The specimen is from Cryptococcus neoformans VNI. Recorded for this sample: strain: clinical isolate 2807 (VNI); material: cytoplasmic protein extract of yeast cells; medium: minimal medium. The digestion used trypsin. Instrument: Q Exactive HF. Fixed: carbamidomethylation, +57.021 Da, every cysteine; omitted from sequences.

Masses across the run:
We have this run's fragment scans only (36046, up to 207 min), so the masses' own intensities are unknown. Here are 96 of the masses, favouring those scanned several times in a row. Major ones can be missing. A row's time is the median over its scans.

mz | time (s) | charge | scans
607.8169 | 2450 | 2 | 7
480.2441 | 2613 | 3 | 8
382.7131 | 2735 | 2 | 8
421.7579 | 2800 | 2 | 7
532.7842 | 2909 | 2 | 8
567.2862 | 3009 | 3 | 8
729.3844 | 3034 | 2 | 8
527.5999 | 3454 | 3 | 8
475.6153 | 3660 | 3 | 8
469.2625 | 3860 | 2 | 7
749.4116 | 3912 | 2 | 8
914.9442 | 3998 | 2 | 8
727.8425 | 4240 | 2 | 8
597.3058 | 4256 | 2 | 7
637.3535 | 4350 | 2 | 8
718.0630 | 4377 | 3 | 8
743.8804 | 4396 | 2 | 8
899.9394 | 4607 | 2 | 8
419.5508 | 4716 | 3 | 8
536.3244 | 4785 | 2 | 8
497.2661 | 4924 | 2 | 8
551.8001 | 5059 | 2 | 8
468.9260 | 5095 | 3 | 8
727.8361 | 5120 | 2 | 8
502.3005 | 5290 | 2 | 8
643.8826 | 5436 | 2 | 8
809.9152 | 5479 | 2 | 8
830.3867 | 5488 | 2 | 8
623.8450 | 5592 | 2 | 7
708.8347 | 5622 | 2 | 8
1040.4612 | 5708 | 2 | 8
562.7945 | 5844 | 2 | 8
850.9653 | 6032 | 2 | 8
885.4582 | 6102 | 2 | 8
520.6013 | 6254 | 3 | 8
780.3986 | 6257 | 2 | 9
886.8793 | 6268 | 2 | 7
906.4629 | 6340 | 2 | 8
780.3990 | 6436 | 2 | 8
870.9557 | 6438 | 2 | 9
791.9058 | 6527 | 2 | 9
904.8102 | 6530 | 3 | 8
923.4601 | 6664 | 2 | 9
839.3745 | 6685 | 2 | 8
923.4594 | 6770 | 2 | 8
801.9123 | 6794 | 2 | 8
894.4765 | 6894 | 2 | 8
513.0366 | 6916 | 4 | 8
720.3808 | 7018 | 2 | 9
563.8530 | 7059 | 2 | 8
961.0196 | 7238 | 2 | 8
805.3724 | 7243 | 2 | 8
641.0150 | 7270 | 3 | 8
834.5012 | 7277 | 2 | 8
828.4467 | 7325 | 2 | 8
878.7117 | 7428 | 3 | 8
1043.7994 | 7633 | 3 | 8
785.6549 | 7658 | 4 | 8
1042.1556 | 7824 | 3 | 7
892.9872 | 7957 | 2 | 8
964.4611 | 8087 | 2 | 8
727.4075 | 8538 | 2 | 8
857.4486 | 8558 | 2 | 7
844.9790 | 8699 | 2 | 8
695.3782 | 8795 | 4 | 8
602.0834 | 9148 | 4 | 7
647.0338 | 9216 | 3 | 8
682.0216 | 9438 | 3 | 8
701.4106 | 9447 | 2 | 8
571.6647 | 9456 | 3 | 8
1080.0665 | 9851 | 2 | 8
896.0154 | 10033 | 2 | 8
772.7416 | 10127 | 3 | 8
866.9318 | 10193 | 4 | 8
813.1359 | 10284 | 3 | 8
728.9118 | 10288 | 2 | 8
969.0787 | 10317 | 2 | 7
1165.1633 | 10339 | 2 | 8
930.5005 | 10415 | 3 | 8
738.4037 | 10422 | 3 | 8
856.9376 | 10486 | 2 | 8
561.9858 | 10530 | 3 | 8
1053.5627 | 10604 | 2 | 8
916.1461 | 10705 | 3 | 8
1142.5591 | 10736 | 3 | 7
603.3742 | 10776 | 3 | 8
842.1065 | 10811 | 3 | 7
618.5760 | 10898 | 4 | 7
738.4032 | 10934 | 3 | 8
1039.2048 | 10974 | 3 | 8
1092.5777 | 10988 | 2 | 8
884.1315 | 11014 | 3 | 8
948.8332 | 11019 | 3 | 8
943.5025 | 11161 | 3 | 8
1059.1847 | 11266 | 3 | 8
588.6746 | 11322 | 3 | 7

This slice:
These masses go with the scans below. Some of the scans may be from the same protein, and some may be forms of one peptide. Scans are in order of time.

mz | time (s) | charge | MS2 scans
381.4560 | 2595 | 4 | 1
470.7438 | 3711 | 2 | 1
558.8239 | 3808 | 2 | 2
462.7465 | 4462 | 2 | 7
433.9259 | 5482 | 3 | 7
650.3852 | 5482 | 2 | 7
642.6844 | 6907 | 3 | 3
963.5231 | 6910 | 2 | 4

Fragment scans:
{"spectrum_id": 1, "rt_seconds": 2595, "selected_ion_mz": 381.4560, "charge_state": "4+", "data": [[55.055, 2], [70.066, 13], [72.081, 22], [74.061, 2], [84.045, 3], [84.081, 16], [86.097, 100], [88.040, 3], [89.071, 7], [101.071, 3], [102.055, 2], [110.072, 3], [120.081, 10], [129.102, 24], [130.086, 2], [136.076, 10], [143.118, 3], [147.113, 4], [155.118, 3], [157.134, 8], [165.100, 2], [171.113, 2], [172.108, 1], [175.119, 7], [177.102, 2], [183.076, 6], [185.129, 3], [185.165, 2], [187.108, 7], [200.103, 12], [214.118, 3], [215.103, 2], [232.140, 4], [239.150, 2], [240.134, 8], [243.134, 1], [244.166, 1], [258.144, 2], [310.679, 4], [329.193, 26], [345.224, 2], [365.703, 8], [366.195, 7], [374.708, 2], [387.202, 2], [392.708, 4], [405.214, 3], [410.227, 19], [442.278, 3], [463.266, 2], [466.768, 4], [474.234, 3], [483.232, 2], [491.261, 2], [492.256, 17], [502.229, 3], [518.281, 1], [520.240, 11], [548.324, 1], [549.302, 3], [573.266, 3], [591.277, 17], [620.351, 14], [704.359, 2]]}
What each peak is: 70.066: Imm-P; 84.045: Imm-E-H2O; 84.081: Imm-K-NH3; 86.097: Imm-L/I; 88.040: Imm-D; 101.071: Imm-Q; 102.055: Imm-E; 120.081: Imm-F; 136.076: Imm-Y; 157.134: int. AL-CO; 165.100: y3++; 172.108: int. AQ-CO; 175.119: y1; 185.129: int. AL; 200.103: int. AQ; 232.140: y2; 240.134: b2-H2O; 258.144: b2; 310.679: y5++; 329.193: y3; 366.195: y6-NH3++; 374.708: y6++; 387.202: b3-H2O; 405.214: b3; 410.227: y7++; 466.768: y8++; 491.261: int. AQKY; 492.256: y4; 502.229: b4-H2O; 520.240: b4; 573.266: b5-H2O; 591.277: b5; 620.351: y5; 704.359: b6
Best match: KEFDALAQKYPGR
Match probability: 0.99
Alternatives: -

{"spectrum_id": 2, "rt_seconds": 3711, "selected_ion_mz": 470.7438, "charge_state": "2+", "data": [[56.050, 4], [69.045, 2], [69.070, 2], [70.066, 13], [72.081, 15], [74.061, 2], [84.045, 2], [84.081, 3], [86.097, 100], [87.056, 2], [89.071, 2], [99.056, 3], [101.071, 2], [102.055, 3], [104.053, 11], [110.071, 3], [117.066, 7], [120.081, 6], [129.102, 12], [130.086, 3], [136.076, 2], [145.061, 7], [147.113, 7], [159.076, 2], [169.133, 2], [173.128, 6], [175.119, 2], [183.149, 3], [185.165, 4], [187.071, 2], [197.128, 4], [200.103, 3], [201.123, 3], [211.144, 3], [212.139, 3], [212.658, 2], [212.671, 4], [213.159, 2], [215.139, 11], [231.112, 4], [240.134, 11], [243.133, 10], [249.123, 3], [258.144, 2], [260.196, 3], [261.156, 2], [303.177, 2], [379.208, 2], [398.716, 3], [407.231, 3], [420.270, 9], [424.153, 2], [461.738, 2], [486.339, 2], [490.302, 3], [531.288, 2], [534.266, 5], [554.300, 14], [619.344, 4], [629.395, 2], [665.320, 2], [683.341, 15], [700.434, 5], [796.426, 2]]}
What each peak is: 84.045: Imm-E-H2O; 84.081: Imm-K-NH3; 86.097: Imm-L/I; 102.055: Imm-E; 104.053: Imm-M; 117.066: a2; 120.081: Imm-F; 129.102: y1-H2O; 130.086: y1-NH3; 145.061: b2; 147.113: y1; 173.128: int. SI-CO; 201.123: int. SI; 215.139: int. IE-CO; 240.134: b3-H2O; 243.133: int. IE; 258.144: b3; 260.196: y2; 398.716: y6++; 407.231: y3; 424.153: int. EFM[Oxidation]; 461.738: precursor-H2O++; 490.302: y4-CH4SO; 554.300: y4; 619.344: y5-CH4SO; 683.341: y5; 796.426: y6
Best match: GSIEFM[Oxidation]IK
Match probability: 0.99
Alternatives: -

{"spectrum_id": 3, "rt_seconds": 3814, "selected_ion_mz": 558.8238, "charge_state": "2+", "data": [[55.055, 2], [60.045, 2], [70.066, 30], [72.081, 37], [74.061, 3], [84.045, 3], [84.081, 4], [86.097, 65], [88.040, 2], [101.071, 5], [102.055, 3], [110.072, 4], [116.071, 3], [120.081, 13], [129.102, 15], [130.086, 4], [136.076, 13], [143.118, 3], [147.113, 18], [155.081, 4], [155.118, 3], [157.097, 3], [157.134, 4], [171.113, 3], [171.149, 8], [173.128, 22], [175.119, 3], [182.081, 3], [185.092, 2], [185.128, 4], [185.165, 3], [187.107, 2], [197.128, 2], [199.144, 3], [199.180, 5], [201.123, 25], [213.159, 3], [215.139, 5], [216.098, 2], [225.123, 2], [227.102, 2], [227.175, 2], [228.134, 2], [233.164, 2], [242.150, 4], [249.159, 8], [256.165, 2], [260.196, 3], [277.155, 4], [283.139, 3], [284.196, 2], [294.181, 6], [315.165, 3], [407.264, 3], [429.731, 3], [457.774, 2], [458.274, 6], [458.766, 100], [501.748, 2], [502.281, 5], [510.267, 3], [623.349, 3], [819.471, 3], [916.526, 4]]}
What each peak is: 60.045: Imm-S; 70.066: Imm-P; 72.081: Imm-V; 84.045: Imm-Q-NH3; 84.081: Imm-K-NH3; 86.097: Imm-L/I; 101.071: Imm-Q; 120.081: Imm-F; 129.102: y1-H2O; 130.086: y1-NH3; 147.113: y1; 155.081: int. PG; 157.097: int. SP-CO; 173.128: a2; 185.092: int. SP; 185.165: int. VL-CO; 201.123: b2; 213.159: int. VL; 228.134: int. QV; 277.155: y2-NH3; 283.139: int. PGQ; 294.181: y2; 407.264: y3; 458.766: y8++; 502.281: y9++; 510.267: int. PGQQV; 623.349: int. PGQQVL; 819.471: y7; 916.526: y8
Best match: LSPGQQVLFK
Match probability: 0.99
Alternatives: -

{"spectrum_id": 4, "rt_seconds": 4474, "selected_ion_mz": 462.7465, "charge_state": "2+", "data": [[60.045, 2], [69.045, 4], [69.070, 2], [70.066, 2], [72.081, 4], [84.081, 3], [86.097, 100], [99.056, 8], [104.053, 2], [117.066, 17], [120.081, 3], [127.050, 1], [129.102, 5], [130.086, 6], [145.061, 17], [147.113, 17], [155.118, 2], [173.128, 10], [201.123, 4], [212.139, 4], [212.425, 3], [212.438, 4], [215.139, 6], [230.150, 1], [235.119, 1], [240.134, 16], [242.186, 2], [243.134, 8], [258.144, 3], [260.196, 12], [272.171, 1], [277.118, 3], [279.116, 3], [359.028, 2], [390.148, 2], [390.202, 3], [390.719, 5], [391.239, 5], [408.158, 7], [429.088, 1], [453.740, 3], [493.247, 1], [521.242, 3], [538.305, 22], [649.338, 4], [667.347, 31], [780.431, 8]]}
Compared with scan 2, the neutral mass is about 15.99 Da lighter. Shared peaks include that scan's b2, b3, y1 and y2. Shifted by that mass, divided by the ion's charge: scan 2's y3 to 391.239, y4 to 538.305, y5 to 667.347, y6 to 780.431, y6++ to 390.719.
What each peak is: 60.045: Imm-S; 84.081: Imm-K-NH3; 86.097: Imm-L/I; 104.053: Imm-M; 117.066: a2; 120.081: Imm-F; 127.050: b2-H2O; 129.102: y1-H2O; 130.086: y1-NH3; 145.061: b2; 147.113: y1; 173.128: int. SI-CO; 201.123: int. SI; 215.139: int. IE-CO; 230.150: a3; 240.134: b3-H2O; 242.186: y2-H2O; 243.134: int. IE; 258.144: b3; 260.196: y2; 277.118: int. EF; 279.116: int. FM; 390.148: int. EFM-H2O; 390.202: int. IEF; 390.719: y6++; 391.239: y3; 408.158: int. EFM; 453.740: precursor-H2O++; 521.242: int. IEFM; 538.305: y4; 649.338: y5-H2O; 667.347: y5; 780.431: y6
Best match: GSIEFMIK
Match probability: 0.99
Alternatives: -

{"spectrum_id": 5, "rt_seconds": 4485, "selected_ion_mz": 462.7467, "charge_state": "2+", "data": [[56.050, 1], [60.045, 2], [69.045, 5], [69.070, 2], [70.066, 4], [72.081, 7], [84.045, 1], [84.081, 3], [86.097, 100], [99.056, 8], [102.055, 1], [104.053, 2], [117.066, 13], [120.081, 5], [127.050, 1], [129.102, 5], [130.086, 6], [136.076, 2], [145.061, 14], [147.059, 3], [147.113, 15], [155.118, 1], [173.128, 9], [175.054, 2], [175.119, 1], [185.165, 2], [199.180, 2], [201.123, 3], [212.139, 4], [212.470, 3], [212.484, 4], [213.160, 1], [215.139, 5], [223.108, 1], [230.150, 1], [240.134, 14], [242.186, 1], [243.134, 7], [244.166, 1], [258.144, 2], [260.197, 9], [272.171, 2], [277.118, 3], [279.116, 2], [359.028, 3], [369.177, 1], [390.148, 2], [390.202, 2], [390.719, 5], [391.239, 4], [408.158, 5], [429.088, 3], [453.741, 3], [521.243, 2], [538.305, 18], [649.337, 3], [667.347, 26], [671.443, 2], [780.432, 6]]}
Same precursor as scan 4 and at about the same time. Recurring here: that scan's b3, y1, y2, y3, y4, y5, y6 and y6++.
What each peak is: 60.045: Imm-S; 84.045: Imm-E-H2O; 84.081: Imm-K-NH3; 86.097: Imm-L/I; 102.055: Imm-E; 104.053: Imm-M; 117.066: a2; 120.081: Imm-F; 127.050: b2-H2O; 129.102: y1-H2O; 130.086: y1-NH3; 145.061: b2; 147.113: y1; 173.128: int. SI-CO; 201.123: int. SI; 215.139: int. IE-CO; 230.150: a3; 240.134: b3-H2O; 242.186: y2-H2O; 243.134: int. IE; 258.144: b3; 260.197: y2; 277.118: int. EF; 279.116: int. FM; 369.177: b4-H2O; 390.148: int. EFM-H2O; 390.202: int. IEF; 390.719: y6++; 391.239: y3; 408.158: int. EFM; 453.741: precursor-H2O++; 521.243: int. IEFM; 538.305: y4; 649.337: y5-H2O; 667.347: y5; 780.432: y6
Best match: GSIEFMIK
Match probability: 0.99
Alternatives: -

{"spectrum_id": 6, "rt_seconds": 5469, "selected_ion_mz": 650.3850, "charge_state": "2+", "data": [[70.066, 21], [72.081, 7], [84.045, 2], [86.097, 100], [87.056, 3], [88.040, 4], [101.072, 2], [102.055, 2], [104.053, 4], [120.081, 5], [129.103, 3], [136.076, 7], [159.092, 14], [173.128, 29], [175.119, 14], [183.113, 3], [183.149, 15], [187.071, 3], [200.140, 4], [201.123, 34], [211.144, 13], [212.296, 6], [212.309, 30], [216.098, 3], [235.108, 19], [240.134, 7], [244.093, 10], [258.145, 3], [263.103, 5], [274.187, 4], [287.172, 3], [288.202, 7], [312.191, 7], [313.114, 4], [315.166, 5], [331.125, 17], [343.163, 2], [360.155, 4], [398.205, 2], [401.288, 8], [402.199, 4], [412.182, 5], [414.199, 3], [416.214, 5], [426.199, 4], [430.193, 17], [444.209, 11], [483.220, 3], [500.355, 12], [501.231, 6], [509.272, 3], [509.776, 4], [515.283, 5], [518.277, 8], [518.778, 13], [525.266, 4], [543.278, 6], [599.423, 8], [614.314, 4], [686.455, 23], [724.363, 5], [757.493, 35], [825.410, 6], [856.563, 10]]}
What each peak is: 72.081: Imm-V; 84.045: Imm-E-H2O; 86.097: Imm-L/I; 102.055: Imm-E; 173.128: a2; 175.119: y1; 183.113: b2-H2O; 187.071: int. GE; 201.123: b2; 240.134: b3-H2O; 244.093: int. GGE; 258.145: b3; 287.172: a4; 288.202: y2; 315.166: b4; 331.125: int. SGGE; 343.163: int. GGEV; 401.288: y3; 416.214: a5; 426.199: b5-H2O; 444.209: b5; 500.355: y4; 515.283: a6; 525.266: b6-H2O; 543.278: b6; 599.423: y5; 614.314: b7; 686.455: y6; 757.493: y7; 856.563: y8
Best match: ISGGEVASVVLLR
Match probability: 0.99
Alternatives: -

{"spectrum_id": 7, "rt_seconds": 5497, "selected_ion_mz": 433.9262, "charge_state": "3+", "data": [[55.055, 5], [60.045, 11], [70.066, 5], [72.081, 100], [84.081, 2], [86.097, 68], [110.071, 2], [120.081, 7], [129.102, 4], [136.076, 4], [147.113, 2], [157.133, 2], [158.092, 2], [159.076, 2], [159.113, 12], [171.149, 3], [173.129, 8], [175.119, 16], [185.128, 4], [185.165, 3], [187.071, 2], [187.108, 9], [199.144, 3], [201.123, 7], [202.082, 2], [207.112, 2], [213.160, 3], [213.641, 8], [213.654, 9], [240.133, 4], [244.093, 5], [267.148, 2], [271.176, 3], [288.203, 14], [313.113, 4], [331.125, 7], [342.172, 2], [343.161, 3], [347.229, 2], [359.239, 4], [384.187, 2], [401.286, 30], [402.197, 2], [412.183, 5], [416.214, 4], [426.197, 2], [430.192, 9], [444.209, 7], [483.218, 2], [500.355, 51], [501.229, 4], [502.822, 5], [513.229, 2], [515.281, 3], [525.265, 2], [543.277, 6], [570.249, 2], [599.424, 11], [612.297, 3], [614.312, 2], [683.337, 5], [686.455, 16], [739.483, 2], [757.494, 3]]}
Same neutral mass as scan 6, at another charge and at about the same time. Shared peaks include scan 6's b7, y1, y2, y3, y4, y5, y6 and y7.
What each peak is: 60.045: Imm-S; 72.081: Imm-V; 86.097: Imm-L/I; 158.092: y1-NH3; 159.076: int. AS; 159.113: int. SV-CO; 171.149: int. VV-CO; 173.129: a2; 175.119: y1; 185.165: int. VL-CO; 187.071: int. GE; 187.108: int. SV; 199.144: int. VV; 201.123: b2; 202.082: int. SGG; 213.160: int. VL; 240.133: b3-H2O; 244.093: int. GGE; 271.176: y2-NH3; 288.203: y2; 331.125: int. SGGE; 343.161: int. GGEV; 401.286: y3; 416.214: a5; 426.197: b5-H2O; 444.209: b5; 500.355: y4; 515.281: a6; 525.265: b6-H2O; 543.277: b6; 599.424: y5; 614.312: b7; 683.337: b8-H2O; 686.455: y6; 739.483: y7-H2O; 757.494: y7
Best match: ISGGEVASVVLLR
Match probability: 0.99
Alternatives: -

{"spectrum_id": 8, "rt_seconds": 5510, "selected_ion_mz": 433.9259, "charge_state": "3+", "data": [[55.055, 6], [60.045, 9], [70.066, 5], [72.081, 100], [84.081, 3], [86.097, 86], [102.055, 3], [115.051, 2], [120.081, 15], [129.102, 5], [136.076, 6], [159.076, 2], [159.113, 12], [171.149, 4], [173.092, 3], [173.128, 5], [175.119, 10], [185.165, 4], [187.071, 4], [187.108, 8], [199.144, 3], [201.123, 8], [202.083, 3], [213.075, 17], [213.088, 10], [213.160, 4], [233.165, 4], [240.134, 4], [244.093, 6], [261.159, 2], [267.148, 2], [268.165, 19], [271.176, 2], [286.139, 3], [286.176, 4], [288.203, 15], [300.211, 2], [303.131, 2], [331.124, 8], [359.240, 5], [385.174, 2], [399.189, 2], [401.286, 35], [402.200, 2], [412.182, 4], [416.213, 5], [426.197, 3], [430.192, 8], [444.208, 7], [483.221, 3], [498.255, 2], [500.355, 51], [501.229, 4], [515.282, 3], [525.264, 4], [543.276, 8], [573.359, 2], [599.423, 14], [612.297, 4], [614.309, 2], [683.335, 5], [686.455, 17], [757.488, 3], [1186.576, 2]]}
Same neutral mass as scan 6, at another charge. The peaks in common include that scan's b7, y1, y2, y3, y4, y5, y6 and y7.
What each peak is: 60.045: Imm-S; 72.081: Imm-V; 86.097: Imm-L/I; 102.055: Imm-E; 115.051: int. GG; 159.076: int. AS; 159.113: int. SV-CO; 171.149: int. VV-CO; 173.128: a2; 175.119: y1; 185.165: int. VL-CO; 187.071: int. GE; 187.108: int. SV; 199.144: int. VV; 201.123: b2; 202.083: int. SGG; 213.160: int. VL; 240.134: b3-H2O; 244.093: int. GGE; 268.165: int. SVV-H2O; 271.176: y2-NH3; 286.139: int. GEV; 286.176: int. SVV; 288.203: y2; 300.211: y5++; 331.124: int. SGGE; 401.286: y3; 416.213: a5; 426.197: b5-H2O; 444.208: b5; 500.355: y4; 515.282: a6; 525.264: b6-H2O; 543.276: b6; 599.423: y5; 614.309: b7; 683.335: b8-H2O; 686.455: y6; 757.488: y7
Best match: ISGGEVASVVLLR
Match probability: 0.99
Alternatives: -

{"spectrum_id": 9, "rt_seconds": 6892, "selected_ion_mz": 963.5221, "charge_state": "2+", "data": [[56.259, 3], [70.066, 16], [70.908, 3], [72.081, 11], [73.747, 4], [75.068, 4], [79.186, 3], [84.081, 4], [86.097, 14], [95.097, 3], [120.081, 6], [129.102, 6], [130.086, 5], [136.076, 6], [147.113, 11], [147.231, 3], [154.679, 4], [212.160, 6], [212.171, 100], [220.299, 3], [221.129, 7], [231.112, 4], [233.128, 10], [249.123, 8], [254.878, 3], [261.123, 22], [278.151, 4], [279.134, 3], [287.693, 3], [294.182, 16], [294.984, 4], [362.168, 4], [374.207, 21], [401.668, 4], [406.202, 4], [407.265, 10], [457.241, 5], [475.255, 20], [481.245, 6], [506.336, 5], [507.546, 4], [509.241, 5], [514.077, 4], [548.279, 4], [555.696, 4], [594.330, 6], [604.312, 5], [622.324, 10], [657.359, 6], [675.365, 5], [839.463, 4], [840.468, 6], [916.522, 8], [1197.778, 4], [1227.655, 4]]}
Compared with scan 3, the neutral mass is about 809.40 Da heavier. The peaks in common include that scan's y1, y2, y3 and y8.
What each peak is: 70.066: Imm-P; 72.081: Imm-V; 84.081: Imm-K-NH3; 86.097: Imm-L/I; 120.081: Imm-F; 129.102: y1-H2O; 130.086: y1-NH3; 136.076: Imm-Y; 147.113: y1; 221.129: a2; 231.112: b2-H2O; 249.123: b2; 294.182: y2; 362.168: int. TPY; 374.207: int. PYL; 407.265: y3; 475.255: int. TPYL; 481.245: a4; 506.336: y4; 509.241: b4; 594.330: a5; 604.312: b5-H2O; 622.324: b5; 839.463: y15++; 916.522: y8
Best match: FTPYLTSLSPGQQVLFK
Match probability: 0.99
Alternatives: -

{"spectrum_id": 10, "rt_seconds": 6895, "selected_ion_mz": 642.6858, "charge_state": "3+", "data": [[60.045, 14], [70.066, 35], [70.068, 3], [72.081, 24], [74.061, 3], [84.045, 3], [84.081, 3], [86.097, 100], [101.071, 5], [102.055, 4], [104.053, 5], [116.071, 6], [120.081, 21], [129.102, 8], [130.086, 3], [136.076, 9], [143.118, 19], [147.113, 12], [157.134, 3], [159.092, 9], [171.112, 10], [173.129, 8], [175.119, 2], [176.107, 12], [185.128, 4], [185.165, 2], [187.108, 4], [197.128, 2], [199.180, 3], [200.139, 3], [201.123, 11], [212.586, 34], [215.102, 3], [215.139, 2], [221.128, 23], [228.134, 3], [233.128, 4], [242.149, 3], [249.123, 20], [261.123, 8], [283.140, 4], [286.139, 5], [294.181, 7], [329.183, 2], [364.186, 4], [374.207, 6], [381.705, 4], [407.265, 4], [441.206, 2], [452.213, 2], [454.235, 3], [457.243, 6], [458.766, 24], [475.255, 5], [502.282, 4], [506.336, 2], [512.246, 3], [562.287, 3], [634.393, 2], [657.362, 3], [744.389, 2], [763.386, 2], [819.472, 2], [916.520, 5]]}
Same neutral mass as scan 9, at another charge and at about the same time. The peaks in common include that scan's b2, y1, y2, y3, y4 and y8.
What each peak is: 60.045: Imm-S; 70.066: Imm-P; 72.081: Imm-V; 74.061: y1++; 84.045: Imm-Q-NH3; 84.081: Imm-K-NH3; 86.097: Imm-L/I; 101.071: Imm-Q; 120.081: Imm-F; 129.102: y1-H2O; 130.086: y1-NH3; 136.076: Imm-Y; 147.113: y1; 173.129: int. SL-CO; 197.128: int. LT-H2O; 200.139: int. QV-CO; 201.123: int. SL; 215.139: int. LT; 221.128: a2; 228.134: int. QV; 233.128: int. PY-CO; 249.123: b2; 261.123: int. PY; 283.140: int. PGQ; 294.181: y2; 374.207: int. PYL; 407.265: y3; 458.766: y8++; 475.255: int. TPYL; 502.282: y9++; 506.336: y4; 562.287: int. PYLTS; 634.393: y5; 819.472: y7; 916.520: y8
Best match: FTPYLTSLSPGQQVLFK
Match probability: 0.99
Alternatives: -

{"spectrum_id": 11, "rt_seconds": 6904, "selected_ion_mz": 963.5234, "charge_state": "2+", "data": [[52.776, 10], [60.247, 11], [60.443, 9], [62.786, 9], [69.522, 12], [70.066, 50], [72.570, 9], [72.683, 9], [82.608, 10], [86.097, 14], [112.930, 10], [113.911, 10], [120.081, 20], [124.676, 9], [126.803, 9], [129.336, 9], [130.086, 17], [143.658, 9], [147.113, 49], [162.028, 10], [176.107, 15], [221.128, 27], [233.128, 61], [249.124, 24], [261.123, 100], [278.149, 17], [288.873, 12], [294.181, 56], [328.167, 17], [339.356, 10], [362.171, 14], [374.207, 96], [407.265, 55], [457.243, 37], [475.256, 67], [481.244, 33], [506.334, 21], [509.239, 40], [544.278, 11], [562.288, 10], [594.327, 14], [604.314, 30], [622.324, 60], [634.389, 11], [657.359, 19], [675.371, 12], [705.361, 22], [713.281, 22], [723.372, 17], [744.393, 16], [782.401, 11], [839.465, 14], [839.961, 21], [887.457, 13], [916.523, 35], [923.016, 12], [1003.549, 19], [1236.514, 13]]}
The same precursor as scan 9 and at about the same time. Recurring here: that scan's b4, b5, y1, y2, y3, y4, y8 and y15++.
What each peak is: 70.066: Imm-P; 86.097: Imm-L/I; 120.081: Imm-F; 130.086: y1-NH3; 147.113: y1; 221.128: a2; 233.128: int. PY-CO; 249.124: b2; 261.123: int. PY; 294.181: y2; 328.167: b3-H2O; 362.171: int. TPY; 374.207: int. PYL; 407.265: y3; 475.256: int. TPYL; 481.244: a4; 506.334: y4; 509.239: b4; 562.288: int. PYLTS; 594.327: a5; 604.314: b5-H2O; 622.324: b5; 634.389: y5; 675.371: int. PYLTSL; 705.361: b6-H2O; 723.372: b6; 839.465: y15++; 839.961: y15++ M+1; 916.523: y8; 1003.549: y9
Best match: FTPYLTSLSPGQQVLFK
Match probability: 0.99
Alternatives: -

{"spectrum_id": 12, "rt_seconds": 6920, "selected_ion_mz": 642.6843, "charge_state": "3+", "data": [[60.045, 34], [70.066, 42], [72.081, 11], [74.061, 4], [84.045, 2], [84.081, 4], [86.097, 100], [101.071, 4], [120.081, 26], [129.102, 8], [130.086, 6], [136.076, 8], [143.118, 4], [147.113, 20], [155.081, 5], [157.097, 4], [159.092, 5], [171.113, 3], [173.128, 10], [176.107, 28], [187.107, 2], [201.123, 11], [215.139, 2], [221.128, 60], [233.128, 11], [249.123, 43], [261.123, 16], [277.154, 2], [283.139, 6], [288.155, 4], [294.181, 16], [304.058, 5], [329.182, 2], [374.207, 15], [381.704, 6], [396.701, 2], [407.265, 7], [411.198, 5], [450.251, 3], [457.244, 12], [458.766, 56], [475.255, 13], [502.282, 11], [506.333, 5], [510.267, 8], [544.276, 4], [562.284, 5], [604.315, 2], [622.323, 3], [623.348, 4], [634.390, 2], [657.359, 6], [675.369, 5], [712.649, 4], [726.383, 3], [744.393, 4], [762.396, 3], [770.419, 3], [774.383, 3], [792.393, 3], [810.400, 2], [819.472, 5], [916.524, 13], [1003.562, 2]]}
Same neutral mass as scan 11, at another charge and at about the same time. Shared peaks include scan 11's b5, y1, y2, y3, y4, y5, y8 and y9.
What each peak is: 60.045: Imm-S; 70.066: Imm-P; 72.081: Imm-V; 74.061: y1++; 84.045: Imm-Q-NH3; 84.081: Imm-K-NH3; 86.097: Imm-L/I; 101.071: Imm-Q; 120.081: Imm-F; 129.102: y1-H2O; 130.086: y1-NH3; 136.076: Imm-Y; 147.113: y1; 155.081: int. PG; 173.128: int. SL-CO; 201.123: int. SL; 215.139: int. LT; 221.128: a2; 233.128: int. PY-CO; 249.123: b2; 261.123: int. PY; 277.154: y2-NH3; 283.139: int. PGQ; 288.155: int. SLS; 294.181: y2; 374.207: int. PYL; 407.265: y3; 411.198: int. PGQQ; 450.251: y8-NH3++; 458.766: y8++; 475.255: int. TPYL; 502.282: y9++; 506.333: y4; 510.267: int. PGQQV; 562.284: int. PYLTS; 604.315: b5-H2O; 622.323: b5; 623.348: int. PGQQVL; 634.390: y5; 675.369: int. PYLTSL; 792.393: b7-H2O; 810.400: b7; 819.472: y7; 916.524: y8; 1003.562: y9
Best match: FTPYLTSLSPGQQVLFK
Match probability: 0.99
Alternatives: -

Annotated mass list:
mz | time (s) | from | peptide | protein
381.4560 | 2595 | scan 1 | KEFDALAQKYPGR | cytochrome-b5 reductase (J9VWT4)
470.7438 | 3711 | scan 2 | GSIEFM[Oxidation]IK | cytochrome-b5 reductase (J9VWT4)
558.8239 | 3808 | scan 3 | LSPGQQVLFK | cytochrome-b5 reductase (J9VWT4)
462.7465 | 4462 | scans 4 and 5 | GSIEFMIK | cytochrome-b5 reductase (J9VWT4)
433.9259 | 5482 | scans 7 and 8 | ISGGEVASVVLLR | cytochrome-b5 reductase (J9VWT4)
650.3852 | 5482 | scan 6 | ISGGEVASVVLLR | cytochrome-b5 reductase (J9VWT4)
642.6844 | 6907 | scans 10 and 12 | FTPYLTSLSPGQQVLFK | cytochrome-b5 reductase (J9VWT4)
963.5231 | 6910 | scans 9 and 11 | FTPYLTSLSPGQQVLFK | cytochrome-b5 reductase (J9VWT4)

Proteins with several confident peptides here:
- Scans 1, 2, 3, 4, 5, 6, 7, 8, 9, 10, 11 and 12: 5 peptides of cytochrome-b5 reductase (CNAG_05462, J9VWT4). These scans cover residues 126-138, 168-175, 182-198 and 259-271 of its 352 residues.